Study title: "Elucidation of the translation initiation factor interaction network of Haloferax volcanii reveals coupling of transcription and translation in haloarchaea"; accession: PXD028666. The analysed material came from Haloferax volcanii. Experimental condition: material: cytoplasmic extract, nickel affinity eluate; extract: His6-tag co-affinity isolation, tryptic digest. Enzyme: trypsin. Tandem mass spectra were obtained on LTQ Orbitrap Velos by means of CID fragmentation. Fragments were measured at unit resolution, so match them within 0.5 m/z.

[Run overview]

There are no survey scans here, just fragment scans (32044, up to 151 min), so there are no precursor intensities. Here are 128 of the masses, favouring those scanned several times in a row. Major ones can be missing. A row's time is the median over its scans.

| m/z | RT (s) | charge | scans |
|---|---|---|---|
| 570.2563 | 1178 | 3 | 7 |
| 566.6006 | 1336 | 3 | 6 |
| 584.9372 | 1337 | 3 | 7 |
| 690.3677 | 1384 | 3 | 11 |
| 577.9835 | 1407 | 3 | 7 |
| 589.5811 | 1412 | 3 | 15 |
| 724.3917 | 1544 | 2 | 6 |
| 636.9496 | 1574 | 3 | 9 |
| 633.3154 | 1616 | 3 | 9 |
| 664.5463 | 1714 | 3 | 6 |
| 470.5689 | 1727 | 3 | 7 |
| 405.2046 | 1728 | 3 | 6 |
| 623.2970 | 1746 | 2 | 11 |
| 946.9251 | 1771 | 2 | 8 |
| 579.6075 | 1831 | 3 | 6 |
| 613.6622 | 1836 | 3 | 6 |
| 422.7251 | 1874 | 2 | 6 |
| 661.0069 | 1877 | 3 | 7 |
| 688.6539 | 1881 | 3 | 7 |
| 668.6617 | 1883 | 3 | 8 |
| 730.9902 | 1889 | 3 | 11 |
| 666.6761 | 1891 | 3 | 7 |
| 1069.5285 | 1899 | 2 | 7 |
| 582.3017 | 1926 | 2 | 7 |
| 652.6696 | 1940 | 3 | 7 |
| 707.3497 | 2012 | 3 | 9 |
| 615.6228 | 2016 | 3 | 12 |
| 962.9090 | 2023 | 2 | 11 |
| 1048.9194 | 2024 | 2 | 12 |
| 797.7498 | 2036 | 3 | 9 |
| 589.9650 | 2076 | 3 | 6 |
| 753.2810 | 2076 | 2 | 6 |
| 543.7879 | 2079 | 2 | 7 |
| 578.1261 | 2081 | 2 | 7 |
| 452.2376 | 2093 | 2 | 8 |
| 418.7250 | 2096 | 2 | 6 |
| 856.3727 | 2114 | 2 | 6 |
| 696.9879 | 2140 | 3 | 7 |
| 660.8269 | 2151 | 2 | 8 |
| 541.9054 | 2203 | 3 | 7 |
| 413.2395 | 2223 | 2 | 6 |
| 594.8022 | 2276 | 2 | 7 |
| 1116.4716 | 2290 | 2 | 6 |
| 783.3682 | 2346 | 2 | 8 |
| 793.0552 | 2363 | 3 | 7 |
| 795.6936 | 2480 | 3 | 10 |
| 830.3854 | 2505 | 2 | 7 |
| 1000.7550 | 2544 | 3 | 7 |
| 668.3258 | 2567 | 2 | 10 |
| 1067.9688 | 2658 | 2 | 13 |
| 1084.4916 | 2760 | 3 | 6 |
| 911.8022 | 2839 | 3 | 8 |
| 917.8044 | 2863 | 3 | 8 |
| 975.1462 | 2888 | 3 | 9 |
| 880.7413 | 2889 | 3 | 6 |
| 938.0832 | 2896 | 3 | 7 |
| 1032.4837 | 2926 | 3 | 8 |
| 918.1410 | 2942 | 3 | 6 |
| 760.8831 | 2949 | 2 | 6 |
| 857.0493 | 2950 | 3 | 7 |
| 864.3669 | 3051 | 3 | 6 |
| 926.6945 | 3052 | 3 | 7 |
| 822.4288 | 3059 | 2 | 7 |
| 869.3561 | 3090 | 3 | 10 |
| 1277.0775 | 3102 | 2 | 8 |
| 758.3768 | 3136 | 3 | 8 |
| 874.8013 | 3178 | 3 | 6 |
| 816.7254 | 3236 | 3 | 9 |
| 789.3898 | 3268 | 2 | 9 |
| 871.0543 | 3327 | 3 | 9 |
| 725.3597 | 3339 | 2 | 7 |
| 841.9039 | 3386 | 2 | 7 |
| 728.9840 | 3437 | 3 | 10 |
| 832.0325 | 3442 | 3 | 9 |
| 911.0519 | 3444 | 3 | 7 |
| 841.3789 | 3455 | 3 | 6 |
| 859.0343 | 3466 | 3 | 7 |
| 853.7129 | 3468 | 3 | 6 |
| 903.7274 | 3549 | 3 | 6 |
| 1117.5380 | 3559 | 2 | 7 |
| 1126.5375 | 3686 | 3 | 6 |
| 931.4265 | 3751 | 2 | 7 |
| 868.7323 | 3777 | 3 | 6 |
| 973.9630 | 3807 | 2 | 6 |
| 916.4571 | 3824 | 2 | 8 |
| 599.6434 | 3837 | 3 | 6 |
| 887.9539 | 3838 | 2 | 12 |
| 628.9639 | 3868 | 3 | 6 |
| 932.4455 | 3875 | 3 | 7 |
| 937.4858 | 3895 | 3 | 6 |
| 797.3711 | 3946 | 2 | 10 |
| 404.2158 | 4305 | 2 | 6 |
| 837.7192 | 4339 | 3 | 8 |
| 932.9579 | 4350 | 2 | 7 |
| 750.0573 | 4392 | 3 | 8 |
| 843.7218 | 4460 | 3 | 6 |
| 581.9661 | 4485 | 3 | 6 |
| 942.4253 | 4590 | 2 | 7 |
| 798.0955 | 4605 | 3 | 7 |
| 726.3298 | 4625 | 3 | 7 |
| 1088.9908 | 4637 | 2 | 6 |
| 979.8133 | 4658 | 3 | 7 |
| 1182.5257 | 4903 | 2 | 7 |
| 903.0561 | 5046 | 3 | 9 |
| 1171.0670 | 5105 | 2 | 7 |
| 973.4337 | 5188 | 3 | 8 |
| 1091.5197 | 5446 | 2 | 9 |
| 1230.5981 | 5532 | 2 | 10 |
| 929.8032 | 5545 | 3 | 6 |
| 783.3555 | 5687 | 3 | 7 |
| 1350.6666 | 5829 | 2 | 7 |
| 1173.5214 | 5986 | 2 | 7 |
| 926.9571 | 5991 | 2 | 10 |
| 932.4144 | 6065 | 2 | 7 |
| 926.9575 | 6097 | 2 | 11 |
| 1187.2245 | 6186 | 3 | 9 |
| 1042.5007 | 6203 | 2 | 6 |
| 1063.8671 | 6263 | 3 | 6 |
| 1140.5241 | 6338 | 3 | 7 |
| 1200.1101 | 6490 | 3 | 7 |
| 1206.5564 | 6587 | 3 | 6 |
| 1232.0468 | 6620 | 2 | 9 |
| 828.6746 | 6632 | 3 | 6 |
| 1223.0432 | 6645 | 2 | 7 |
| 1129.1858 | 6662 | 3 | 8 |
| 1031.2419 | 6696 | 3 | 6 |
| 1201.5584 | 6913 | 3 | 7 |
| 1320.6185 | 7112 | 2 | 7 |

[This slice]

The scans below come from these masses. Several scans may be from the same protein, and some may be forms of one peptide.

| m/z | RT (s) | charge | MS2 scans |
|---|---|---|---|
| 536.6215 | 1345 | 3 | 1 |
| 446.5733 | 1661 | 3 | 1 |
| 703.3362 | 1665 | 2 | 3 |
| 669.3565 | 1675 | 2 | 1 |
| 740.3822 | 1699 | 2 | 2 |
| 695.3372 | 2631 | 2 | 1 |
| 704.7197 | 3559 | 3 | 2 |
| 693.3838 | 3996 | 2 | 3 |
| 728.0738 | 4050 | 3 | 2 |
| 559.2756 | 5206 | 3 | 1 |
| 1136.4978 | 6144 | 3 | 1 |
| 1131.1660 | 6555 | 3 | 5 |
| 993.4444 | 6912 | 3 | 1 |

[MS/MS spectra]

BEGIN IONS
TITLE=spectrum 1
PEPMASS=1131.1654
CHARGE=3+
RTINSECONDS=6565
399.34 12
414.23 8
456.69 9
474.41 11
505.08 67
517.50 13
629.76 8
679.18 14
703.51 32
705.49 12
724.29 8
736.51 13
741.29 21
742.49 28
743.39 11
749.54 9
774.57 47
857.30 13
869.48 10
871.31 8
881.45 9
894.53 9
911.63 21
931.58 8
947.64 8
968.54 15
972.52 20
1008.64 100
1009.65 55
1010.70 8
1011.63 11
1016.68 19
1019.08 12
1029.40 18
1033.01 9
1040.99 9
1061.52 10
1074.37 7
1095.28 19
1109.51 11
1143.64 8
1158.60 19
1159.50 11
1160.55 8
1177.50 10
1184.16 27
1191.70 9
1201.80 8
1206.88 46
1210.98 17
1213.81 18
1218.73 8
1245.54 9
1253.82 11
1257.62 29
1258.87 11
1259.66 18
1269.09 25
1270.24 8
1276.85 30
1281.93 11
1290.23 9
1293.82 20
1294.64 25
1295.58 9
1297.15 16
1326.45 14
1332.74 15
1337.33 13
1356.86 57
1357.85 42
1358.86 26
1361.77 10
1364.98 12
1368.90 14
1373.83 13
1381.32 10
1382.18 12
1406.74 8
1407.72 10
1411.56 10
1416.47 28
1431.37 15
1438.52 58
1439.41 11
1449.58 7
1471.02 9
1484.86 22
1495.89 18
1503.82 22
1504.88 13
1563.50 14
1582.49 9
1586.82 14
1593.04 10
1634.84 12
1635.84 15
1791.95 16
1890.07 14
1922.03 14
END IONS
Peptide: [-17.0265]-QMREVDDDGEVVFMATDISM[+15.9949]DPHAGEIATGR, very strong, 98%
Peaks accounted for: 517.50 -> y5; 703.51 -> y7; 774.57 -> y8; 911.63 -> y9; 1008.64 -> y10; 505.08 -> y10++; 1210.98 -> y23++; 399.34 -> b3; 742.49 -> b6; 972.52 -> b8; 1158.60 -> b10; 1257.62 -> b11; 1356.86 -> b12; 1503.82 -> b13; 1634.84 -> b14; 1922.03 -> b17; 1061.52 -> b19++; 1373.83 -> b25++; 1438.52 -> b26++; 871.31 -> y17-NH3++; 1201.80 -> y23-H2O++; 743.39 -> b6 iso1; 1009.65 -> y10 iso1; 1159.50 -> b10 iso1; 1504.88 -> b13 iso1; 1635.84 -> b14 iso1

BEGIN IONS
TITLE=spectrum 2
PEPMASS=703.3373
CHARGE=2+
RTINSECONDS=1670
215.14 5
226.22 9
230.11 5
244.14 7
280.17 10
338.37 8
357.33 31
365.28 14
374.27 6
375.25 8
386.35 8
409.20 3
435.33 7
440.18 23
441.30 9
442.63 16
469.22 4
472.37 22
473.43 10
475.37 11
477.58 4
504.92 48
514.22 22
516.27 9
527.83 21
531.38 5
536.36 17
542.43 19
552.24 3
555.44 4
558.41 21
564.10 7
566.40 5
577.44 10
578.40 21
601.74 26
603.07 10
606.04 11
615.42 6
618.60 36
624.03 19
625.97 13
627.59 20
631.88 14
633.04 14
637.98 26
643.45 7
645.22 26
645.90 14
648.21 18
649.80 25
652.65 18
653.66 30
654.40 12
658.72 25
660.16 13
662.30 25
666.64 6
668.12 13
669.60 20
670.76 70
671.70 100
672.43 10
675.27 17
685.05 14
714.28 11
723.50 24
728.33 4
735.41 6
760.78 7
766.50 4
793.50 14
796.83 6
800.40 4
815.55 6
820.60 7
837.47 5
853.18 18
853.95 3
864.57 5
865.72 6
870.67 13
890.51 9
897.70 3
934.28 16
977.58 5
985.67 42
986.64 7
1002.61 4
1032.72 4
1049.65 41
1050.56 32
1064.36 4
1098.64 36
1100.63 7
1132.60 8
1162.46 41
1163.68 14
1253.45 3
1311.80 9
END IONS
Peptide: SVEAERM[+15.9949]DDLPK, strong, 90%
Peaks accounted for: 244.14 -> y2; 357.33 -> y3; 472.37 -> y4; 890.51 -> y7; 660.16 -> y11++; 516.27 -> b5; 672.43 -> b6; 934.28 -> b8; 1049.65 -> b9; 1162.46 -> b10; 226.22 -> y2-H2O; 1002.61 -> y8-NH3; 654.40 -> b6-H2O; 1050.56 -> b9 iso1

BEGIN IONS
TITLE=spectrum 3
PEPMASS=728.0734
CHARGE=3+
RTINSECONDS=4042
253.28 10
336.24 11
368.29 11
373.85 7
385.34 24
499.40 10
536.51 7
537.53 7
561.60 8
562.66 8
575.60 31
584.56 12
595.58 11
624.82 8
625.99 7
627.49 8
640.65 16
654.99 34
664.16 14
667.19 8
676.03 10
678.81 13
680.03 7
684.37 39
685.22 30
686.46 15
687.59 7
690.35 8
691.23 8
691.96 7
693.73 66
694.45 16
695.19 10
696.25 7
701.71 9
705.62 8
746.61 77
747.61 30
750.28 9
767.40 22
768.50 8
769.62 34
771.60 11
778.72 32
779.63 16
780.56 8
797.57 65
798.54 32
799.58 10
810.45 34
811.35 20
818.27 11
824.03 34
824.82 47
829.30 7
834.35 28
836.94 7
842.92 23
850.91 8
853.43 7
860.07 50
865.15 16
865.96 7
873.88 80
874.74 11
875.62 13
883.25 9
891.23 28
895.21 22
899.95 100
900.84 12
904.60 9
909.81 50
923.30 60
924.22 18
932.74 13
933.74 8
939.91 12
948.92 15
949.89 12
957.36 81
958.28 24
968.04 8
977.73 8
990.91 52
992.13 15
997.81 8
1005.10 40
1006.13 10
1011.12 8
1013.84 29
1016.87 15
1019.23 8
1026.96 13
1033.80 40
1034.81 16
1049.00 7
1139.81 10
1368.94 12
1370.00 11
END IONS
Peptide: IRDNQGIPVRTGEPIVVYR, very strong, 99%
Peaks accounted for: 536.51 -> y4; 746.61 -> y6; 373.85 -> y6++; 875.62 -> y7; 932.74 -> y8; 1033.80 -> y9; 595.58 -> y10++; 693.73 -> y12++; 750.28 -> y13++; 778.72 -> y14++; 842.92 -> y15++; 899.95 -> y16++; 957.36 -> y17++; 385.34 -> b3; 499.40 -> b4; 627.49 -> b5; 684.37 -> b6; 797.57 -> b7; 575.60 -> b10++; 767.40 -> b14++; 824.03 -> b15++; 873.88 -> b16++; 923.30 -> b17++; 253.28 -> b2-NH3; 368.29 -> b3-NH3; 747.61 -> y6 iso1; 798.54 -> b7 iso1; 933.74 -> y8 iso1; 1034.81 -> y9 iso1

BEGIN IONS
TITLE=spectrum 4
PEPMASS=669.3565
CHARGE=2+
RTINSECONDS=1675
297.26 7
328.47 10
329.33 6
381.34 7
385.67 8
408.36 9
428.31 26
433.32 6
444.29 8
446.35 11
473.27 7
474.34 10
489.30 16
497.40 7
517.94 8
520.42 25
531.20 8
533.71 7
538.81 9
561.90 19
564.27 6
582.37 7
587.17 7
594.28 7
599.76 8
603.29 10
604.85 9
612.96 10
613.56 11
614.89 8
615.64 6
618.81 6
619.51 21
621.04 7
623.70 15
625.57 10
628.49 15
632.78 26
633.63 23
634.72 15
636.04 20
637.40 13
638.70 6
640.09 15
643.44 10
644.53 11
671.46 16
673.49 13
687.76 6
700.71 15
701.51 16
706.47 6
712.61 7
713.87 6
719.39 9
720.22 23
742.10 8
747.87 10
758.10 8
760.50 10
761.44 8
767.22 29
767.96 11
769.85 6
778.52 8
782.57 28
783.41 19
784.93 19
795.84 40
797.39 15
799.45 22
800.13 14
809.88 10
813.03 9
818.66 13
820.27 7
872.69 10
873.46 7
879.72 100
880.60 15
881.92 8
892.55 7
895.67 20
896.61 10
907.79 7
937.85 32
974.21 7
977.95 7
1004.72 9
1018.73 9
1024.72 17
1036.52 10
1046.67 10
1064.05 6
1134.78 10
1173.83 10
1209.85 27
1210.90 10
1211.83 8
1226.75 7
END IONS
Peptide: KGQELYVSGTAGK, very strong, 99%
Peaks accounted for: 433.32 -> y5; 520.42 -> y6; 619.51 -> y7; 782.57 -> y8; 895.67 -> y9; 1024.72 -> y10; 1209.85 -> y12; 818.66 -> b7; 1134.78 -> b11; 297.26 -> b3-NH3; 701.51 -> b6-H2O; 1046.67 -> b10-NH3; 1173.83 -> b12-H2O; 896.61 -> y9 iso1; 1210.90 -> y12 iso1

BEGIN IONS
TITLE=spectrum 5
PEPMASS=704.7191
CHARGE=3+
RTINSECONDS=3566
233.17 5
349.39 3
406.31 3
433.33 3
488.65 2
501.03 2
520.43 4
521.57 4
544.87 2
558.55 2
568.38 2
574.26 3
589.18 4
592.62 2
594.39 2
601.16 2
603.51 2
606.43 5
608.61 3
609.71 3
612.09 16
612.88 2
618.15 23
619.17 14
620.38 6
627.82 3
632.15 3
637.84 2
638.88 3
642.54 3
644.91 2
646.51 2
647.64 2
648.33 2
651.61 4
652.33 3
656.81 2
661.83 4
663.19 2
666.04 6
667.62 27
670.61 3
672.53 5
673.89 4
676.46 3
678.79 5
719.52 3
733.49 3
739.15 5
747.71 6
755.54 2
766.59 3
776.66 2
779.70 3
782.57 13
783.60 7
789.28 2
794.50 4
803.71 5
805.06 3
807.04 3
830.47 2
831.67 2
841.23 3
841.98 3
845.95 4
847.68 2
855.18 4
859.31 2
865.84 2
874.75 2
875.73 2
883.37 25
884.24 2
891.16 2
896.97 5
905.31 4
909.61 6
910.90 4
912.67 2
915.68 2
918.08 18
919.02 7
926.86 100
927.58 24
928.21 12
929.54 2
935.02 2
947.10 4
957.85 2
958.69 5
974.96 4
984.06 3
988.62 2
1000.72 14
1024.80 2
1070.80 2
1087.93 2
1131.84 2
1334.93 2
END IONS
Peptide: LFSGTIRKGQELYVSGTAGK, very strong, 99%
Peaks accounted for: 782.57 -> y8; 883.37 -> y17++; 926.86 -> y18++; 618.15 -> y18+++; 612.09 -> y18-H2O+++; 783.60 -> y8 iso1

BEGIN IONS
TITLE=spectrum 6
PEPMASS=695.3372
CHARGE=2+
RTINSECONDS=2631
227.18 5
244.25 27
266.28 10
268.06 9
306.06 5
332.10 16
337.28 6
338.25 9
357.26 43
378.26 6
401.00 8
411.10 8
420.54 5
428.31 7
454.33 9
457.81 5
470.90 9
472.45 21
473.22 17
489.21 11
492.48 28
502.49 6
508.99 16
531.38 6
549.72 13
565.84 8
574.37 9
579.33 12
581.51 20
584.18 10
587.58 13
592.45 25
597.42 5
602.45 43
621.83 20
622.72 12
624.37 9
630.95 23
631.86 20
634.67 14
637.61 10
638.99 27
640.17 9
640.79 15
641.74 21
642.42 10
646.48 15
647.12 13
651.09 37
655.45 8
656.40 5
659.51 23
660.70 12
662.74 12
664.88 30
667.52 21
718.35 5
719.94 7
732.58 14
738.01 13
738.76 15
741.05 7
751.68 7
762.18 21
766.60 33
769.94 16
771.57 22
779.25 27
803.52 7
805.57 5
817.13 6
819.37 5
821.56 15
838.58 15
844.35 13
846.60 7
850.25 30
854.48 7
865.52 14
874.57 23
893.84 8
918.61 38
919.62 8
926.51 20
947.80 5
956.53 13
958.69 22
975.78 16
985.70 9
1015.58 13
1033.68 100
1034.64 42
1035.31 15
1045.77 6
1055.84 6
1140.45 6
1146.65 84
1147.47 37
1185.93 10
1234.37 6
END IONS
Against scan 2, the neutral mass is about 16.00 Da lighter. The peaks in common include scan 2's y2, y3 and y4. Shifted by that mass: scan 2's b8 to 918.61, b9 to 1033.68, b10 to 1146.65, y7 to 874.57.
Peptide: SVEAERMDDLPK, very strong, 99%
Peaks accounted for: 244.25 -> y2; 357.26 -> y3; 472.45 -> y4; 718.35 -> y6; 874.57 -> y7; 502.49 -> y8++; 602.45 -> y10++; 803.52 -> b7; 918.61 -> b8; 1033.68 -> b9; 1146.65 -> b10; 227.18 -> y2-NH3; 655.45 -> b6-NH3; 1015.58 -> b9-H2O; 919.62 -> b8 iso1; 1034.64 -> b9 iso1; 1147.47 -> b10 iso1

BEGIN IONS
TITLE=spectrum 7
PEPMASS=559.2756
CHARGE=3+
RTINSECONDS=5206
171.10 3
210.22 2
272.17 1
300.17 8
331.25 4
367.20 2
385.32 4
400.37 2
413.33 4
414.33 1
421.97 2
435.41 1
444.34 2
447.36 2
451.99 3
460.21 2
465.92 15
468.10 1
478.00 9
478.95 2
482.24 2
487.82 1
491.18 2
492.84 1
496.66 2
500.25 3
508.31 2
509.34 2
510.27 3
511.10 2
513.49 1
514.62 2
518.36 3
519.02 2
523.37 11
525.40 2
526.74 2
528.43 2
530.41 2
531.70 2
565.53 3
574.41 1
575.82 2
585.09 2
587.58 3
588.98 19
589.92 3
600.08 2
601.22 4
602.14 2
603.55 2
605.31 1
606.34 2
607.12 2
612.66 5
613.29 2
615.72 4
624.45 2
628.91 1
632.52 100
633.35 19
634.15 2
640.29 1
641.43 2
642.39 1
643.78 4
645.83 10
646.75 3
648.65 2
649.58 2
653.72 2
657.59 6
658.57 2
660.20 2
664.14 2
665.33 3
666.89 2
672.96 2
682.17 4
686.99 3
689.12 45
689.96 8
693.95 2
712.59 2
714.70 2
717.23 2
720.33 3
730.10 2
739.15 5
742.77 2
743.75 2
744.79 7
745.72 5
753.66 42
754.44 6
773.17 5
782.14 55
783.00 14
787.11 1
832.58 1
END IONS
Peptide: LGEISMDMPELERR, very strong, 99%
Peaks accounted for: 331.25 -> y2; 465.92 -> y7++; 523.37 -> y8++; 588.98 -> y9++; 632.52 -> y10++; 689.12 -> y11++; 753.66 -> y12++; 782.14 -> y13++; 171.10 -> b2; 300.17 -> b3; 413.33 -> b4; 500.25 -> b5; 613.29 -> b6-H2O; 414.33 -> b4 iso1

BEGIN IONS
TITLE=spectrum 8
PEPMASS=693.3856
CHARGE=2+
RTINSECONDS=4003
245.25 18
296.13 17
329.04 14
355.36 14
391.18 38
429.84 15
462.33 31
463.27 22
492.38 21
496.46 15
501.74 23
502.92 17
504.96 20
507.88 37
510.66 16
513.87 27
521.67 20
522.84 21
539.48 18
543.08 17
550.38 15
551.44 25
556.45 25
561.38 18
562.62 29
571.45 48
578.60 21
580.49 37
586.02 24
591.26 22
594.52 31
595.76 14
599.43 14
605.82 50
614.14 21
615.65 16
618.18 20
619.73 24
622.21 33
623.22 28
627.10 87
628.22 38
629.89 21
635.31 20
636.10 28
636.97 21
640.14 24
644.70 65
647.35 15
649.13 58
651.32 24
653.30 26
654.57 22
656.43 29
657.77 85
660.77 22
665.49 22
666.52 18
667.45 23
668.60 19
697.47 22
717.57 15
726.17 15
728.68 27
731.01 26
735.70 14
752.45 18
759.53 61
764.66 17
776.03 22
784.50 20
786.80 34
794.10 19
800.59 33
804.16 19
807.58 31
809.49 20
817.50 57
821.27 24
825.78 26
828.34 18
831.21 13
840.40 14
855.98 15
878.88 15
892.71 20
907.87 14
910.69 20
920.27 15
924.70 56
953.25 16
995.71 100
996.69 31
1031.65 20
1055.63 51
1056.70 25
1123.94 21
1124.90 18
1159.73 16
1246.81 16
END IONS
Peptide: LIQTLQQVAKED, very strong, 99%
Peaks accounted for: 391.18 -> y3; 462.33 -> y4; 561.38 -> y5; 817.50 -> y7; 1031.65 -> y9; 1159.73 -> y10; 580.49 -> y10++; 355.36 -> b3; 697.47 -> b6; 924.70 -> b8; 995.71 -> b9; 627.10 -> b11++; 551.44 -> b5-H2O; 807.58 -> b7-H2O; 996.69 -> b9 iso1

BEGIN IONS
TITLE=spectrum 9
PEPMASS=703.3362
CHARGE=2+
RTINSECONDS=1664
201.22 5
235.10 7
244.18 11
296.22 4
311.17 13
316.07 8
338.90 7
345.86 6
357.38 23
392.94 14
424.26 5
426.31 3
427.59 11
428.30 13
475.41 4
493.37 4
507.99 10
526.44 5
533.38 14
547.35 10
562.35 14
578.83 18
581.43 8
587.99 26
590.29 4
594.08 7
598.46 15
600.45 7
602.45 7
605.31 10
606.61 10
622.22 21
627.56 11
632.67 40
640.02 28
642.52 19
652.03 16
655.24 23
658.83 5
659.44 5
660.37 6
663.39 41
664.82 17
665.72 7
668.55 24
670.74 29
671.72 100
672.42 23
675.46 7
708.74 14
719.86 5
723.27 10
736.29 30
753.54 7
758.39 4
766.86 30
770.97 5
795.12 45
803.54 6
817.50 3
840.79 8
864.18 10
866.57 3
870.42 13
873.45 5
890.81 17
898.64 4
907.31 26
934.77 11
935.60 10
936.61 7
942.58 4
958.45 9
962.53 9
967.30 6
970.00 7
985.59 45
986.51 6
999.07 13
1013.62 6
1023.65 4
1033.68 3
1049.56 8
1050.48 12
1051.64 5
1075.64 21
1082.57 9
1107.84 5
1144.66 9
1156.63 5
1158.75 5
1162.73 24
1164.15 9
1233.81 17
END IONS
Same precursor as scan 2 and at about the same time. Shared peaks include that scan's b6, b9, b10, y2, y3 and y7.
Peptide: SVEAERM[+15.9949]DDLPK, strong, 90%
Peaks accounted for: 244.18 -> y2; 357.38 -> y3; 890.81 -> y7; 672.42 -> b6; 1049.56 -> b9; 1162.73 -> b10; 1144.66 -> b10-H2O

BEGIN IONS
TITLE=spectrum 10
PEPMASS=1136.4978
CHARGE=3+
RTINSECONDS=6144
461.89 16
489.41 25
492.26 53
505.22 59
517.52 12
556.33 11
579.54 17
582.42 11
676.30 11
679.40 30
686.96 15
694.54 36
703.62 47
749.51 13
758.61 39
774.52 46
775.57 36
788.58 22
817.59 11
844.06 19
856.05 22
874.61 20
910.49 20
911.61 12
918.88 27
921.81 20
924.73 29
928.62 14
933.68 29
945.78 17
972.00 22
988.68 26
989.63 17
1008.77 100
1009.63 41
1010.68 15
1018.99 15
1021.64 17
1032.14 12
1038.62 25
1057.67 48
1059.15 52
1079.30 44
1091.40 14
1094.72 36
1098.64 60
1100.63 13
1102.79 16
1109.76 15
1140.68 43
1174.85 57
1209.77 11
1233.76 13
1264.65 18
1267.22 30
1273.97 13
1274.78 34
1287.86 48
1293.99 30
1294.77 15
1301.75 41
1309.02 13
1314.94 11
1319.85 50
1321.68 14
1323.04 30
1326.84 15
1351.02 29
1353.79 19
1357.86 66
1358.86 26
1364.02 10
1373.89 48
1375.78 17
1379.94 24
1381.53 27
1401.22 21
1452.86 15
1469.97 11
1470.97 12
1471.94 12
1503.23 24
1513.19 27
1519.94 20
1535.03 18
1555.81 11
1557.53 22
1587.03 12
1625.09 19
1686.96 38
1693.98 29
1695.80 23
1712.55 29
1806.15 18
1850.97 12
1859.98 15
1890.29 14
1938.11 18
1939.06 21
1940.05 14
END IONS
Against scan 1, the neutral mass is about 16.00 Da heavier. The peaks in common include scan 1's y5, y7, y8, y10 and y10++. Shifted by that mass: scan 1's b6 to 758.61, b8 to 988.68, b13 to 1519.94, b17 to 1938.11.
Peptide: [-17.0265]-QM[+15.9949]REVDDDGEVVFMATDISM[+15.9949]DPHAGEIATGR, strong, 90%; [-17.0265]-QMREVDDDGEVVFM[+15.9949]ATDISM[+15.9949]DPHAGEIATGR, very weak, 5%
Peaks accounted for, assuming the first: 517.52 -> y5; 703.62 -> y7; 774.52 -> y8; 1008.77 -> y10; 505.22 -> y10++; 1357.86 -> y13; 1470.97 -> y14; 1686.96 -> y16; 844.06 -> y16++; 758.61 -> b6; 988.68 -> b8; 686.96 -> b12++; 1519.94 -> b13; 1938.11 -> b17; 1452.86 -> y14-H2O; 989.63 -> b8 iso1; 1009.63 -> y10 iso1; 1358.86 -> y13 iso1; 1471.94 -> y14 iso1; 1939.06 -> b17 iso1

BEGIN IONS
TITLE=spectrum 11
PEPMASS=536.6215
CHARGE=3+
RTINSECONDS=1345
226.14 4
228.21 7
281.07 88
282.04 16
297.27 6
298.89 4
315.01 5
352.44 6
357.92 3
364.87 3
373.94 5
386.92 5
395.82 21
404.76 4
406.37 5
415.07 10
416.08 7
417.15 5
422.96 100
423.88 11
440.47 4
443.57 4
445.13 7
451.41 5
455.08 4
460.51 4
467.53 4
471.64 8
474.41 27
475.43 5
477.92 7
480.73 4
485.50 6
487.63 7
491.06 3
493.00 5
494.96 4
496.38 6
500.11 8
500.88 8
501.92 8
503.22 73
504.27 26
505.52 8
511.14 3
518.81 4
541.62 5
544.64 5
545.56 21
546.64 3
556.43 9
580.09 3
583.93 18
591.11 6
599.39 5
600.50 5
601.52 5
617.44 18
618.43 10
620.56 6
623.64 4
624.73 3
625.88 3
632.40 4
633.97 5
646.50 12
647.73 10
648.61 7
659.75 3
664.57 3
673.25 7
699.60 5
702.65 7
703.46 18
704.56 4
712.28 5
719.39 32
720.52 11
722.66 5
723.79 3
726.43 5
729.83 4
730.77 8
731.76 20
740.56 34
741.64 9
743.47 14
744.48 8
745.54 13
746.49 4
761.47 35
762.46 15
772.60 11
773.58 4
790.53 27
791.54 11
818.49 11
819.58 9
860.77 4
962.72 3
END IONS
Compared with scan 4, this peptide measures about 270.14 Da heavier. Recurring here: scan 4's b7. Moved by the same mass: that scan's y5 to 703.46 (y7 here), y6 to 790.53 (y8 here).
Peptide: KGQELYVSGTAGKNR, very strong, 99%
Peaks accounted for: 474.41 -> y4; 545.56 -> y5; 646.50 -> y6; 703.46 -> y7; 790.53 -> y8; 395.82 -> y8++; 740.56 -> y14++; 556.43 -> b5; 719.39 -> b6; 818.49 -> b7; 475.43 -> y4 iso1; 546.64 -> y5 iso1; 704.56 -> y7 iso1; 720.52 -> b6 iso1; 791.54 -> y8 iso1

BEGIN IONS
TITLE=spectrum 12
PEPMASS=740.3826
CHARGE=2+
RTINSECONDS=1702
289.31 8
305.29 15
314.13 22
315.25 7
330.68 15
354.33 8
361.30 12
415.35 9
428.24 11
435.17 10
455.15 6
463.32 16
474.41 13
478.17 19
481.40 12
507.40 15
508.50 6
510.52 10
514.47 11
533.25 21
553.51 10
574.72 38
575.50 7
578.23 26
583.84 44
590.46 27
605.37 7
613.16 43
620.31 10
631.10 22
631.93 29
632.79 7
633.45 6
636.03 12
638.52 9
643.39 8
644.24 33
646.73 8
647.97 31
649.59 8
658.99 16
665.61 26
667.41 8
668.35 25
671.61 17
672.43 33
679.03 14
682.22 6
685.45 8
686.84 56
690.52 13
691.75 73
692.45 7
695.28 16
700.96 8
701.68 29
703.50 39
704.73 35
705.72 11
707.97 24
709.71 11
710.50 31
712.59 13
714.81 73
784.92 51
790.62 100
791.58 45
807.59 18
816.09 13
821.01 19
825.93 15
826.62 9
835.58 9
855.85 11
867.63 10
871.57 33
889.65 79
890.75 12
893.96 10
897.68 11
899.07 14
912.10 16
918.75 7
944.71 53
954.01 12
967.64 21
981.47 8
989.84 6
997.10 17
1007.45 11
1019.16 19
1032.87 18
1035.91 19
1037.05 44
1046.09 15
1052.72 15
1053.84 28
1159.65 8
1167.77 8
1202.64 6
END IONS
Compared with scan 11, the neutral mass is about 128.09 Da lighter. Recurring here: that scan's y4, y7 and y8. Shifted by that mass: scan 11's b5 to 428.24 (b4 here), b7 to 690.52 (b6 here).
Peptide: GQELYVSGTAGKNR, very strong, 99%
Peaks accounted for: 289.31 -> y2; 474.41 -> y4; 703.50 -> y7; 790.62 -> y8; 889.65 -> y9; 1052.72 -> y10; 647.97 -> y12++; 428.24 -> b4; 690.52 -> b6; 672.43 -> b6-H2O; 918.75 -> b9-NH3; 791.58 -> y8 iso1; 890.75 -> y9 iso1

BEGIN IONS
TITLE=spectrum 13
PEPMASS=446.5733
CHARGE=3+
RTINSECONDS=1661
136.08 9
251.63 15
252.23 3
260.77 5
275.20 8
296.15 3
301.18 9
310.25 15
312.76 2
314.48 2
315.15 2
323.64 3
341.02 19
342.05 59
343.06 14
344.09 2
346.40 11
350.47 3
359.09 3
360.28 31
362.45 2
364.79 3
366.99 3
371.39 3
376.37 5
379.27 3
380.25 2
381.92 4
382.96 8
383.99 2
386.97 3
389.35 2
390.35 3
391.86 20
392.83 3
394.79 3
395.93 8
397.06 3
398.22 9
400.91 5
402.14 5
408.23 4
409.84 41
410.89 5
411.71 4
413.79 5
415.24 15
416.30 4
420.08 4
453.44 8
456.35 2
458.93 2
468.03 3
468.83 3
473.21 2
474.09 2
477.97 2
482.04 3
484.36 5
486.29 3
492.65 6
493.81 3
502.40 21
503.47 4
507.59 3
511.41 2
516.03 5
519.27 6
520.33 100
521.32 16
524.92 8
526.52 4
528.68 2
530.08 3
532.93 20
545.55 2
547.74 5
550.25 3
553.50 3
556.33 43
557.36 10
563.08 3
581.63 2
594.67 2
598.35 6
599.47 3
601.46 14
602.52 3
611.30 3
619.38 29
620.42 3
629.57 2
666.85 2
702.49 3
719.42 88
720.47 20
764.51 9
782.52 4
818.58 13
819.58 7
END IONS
The same neutral mass as scan 4, at another charge and at about the same time. Shared peaks include scan 4's b7, y6, y7 and y8.
Peptide: KGQELYVSGTAGK, very strong, 99%
Peaks accounted for: 275.20 -> y3; 520.33 -> y6; 619.38 -> y7; 310.25 -> y7++; 782.52 -> y8; 391.86 -> y8++; 556.33 -> b5; 719.42 -> b6; 360.28 -> b6++; 818.58 -> b7; 409.84 -> b7++; 301.18 -> y7-H2O++; 415.24 -> y5-H2O or a4; 136.08 -> immonium Y; 521.32 -> y6 iso1; 557.36 -> b5 iso1; 620.42 -> y7 iso1; 720.47 -> b6 iso1; 819.58 -> b7 iso1

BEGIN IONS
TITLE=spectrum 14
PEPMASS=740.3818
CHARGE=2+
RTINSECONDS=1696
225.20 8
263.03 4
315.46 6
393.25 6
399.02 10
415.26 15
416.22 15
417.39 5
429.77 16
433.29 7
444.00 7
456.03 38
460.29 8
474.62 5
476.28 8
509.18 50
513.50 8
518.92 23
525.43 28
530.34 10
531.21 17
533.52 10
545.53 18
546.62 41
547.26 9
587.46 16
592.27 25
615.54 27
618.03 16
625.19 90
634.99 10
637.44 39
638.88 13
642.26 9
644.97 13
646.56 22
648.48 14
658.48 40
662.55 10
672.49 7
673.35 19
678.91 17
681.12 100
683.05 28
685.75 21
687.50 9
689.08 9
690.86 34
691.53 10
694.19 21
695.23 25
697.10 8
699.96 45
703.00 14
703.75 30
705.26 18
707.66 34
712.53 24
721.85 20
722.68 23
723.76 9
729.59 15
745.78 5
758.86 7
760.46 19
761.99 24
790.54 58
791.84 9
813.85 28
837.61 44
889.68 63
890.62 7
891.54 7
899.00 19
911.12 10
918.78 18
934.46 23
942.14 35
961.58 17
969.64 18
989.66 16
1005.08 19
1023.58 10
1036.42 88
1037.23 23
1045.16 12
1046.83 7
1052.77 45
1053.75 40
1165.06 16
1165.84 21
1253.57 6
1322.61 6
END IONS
The same precursor as scan 12 and at about the same time. Recurring here: scan 12's y4, y7, y8, y9 and y10.
Peptide: GQELYVSGTAGKNR, very strong, 99%
Peaks accounted for: 474.62 -> y4; 545.53 -> y5; 646.56 -> y6; 703.75 -> y7; 790.54 -> y8; 889.68 -> y9; 1052.77 -> y10; 1165.84 -> y11; 315.46 -> b3; 672.49 -> b6-H2O; 673.35 -> b6-NH3; 760.46 -> b7-NH3; 989.66 -> b10-NH3; 1046.83 -> b11-NH3; 662.55 -> a6; 890.62 -> y9 iso1

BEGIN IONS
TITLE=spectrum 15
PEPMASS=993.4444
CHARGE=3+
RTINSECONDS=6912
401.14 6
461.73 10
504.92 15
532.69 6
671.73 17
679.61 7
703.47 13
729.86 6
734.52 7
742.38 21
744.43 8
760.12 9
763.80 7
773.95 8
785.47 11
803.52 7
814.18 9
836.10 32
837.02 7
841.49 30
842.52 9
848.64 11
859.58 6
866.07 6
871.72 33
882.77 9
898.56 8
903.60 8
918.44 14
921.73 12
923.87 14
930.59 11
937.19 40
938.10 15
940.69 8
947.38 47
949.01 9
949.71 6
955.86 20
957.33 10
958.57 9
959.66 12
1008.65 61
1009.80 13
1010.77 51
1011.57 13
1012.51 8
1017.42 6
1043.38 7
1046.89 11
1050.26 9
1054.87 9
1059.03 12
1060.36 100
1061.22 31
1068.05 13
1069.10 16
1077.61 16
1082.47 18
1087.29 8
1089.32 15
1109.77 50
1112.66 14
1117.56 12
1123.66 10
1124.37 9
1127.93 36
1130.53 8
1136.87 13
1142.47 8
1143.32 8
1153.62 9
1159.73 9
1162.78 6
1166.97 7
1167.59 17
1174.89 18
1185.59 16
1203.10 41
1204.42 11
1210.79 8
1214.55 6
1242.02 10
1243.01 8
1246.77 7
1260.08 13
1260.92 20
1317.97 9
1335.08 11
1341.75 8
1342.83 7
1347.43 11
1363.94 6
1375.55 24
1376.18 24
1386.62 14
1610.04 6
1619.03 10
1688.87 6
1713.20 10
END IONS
Peptide: EVDDDGEVVFMATDISMDPHAGEIATGR via the M+1 peak, very strong, 99%
Peaks accounted for: 703.47 -> y7; 1008.65 -> y10; 504.92 -> y10++; 1123.66 -> y11; 1341.75 -> y13; 785.47 -> y15++; 836.10 -> y16++; 871.72 -> y17++; 937.19 -> y18++; 1010.77 -> y19++; 1060.36 -> y20++; 1109.77 -> y21++; 1260.08 -> y24++; 1317.97 -> y25++; 1375.55 -> y26++; 760.12 -> b7; 859.58 -> b8; 1009.80 -> y10 iso1; 1342.83 -> y13 iso1

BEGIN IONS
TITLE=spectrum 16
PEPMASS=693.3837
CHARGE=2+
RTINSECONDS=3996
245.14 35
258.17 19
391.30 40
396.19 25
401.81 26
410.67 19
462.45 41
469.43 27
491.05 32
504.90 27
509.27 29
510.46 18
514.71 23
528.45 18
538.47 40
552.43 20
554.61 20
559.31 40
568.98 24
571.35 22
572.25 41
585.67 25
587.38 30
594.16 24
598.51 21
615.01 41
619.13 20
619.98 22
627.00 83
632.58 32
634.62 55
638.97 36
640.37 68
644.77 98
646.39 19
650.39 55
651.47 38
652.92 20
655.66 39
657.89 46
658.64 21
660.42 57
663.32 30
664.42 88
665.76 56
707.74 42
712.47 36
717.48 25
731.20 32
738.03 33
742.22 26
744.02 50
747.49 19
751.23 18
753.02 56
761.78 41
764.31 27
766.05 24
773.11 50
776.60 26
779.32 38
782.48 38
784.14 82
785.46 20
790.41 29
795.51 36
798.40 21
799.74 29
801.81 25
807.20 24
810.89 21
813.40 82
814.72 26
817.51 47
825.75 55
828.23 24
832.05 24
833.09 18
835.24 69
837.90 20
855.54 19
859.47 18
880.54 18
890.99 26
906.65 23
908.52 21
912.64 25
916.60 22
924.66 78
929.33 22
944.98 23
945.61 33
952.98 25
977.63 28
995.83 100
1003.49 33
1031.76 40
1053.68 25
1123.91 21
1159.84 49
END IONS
The same precursor as scan 8 and at about the same time. The peaks in common include that scan's b8, b9, y3, y4, y7, y9 and y10.
Peptide: LIQTLQQVAKED, strong, 95%
Peaks accounted for: 391.30 -> y3; 462.45 -> y4; 817.51 -> y7; 1031.76 -> y9; 1159.84 -> y10; 825.75 -> b7; 924.66 -> b8; 995.83 -> b9; 1123.91 -> b10; 912.64 -> y8-H2O; 552.43 -> b5-NH3; 906.65 -> b8-H2O

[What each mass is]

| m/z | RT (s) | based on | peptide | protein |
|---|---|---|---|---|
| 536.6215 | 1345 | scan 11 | KGQELYVSGTAGKNR | fusA |
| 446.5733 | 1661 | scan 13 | KGQELYVSGTAGK | fusA |
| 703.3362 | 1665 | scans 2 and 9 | SVEAERM[+15.9949]DDLPK | fusA |
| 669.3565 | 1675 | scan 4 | KGQELYVSGTAGK | fusA |
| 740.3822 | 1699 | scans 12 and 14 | GQELYVSGTAGKNR | fusA |
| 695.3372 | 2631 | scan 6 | SVEAERMDDLPK | fusA |
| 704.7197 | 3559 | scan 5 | LFSGTIRKGQELYVSGTAGK | fusA |
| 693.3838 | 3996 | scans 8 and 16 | LIQTLQQVAKED | fusA |
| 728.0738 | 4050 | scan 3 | IRDNQGIPVRTGEPIVVYR | fusA |
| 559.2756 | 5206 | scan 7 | LGEISMDMPELERR | fusA |
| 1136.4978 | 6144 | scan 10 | [-17.0265]-QM[+15.9949]REVDDDGEVVFMATDISM[+15.9949]DPHAGEIATGR (site uncertain) | fusA |
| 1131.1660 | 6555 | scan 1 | [-17.0265]-QMREVDDDGEVVFMATDISM[+15.9949]DPHAGEIATGR | fusA |
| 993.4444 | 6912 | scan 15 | EVDDDGEVVFMATDISMDPHAGEIATGR via the M+1 peak | fusA |

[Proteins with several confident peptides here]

- Scans 1, 2, 3, 4, 5, 6, 7, 8, 9, 10, 11, 12, 13, 14, 15 and 16: 10 peptides of Elongation factor 2 (fusA, A0A558GC71). These scans cover residues 281-333, 394-417, 448-466 and 504-517 of its 727 residues.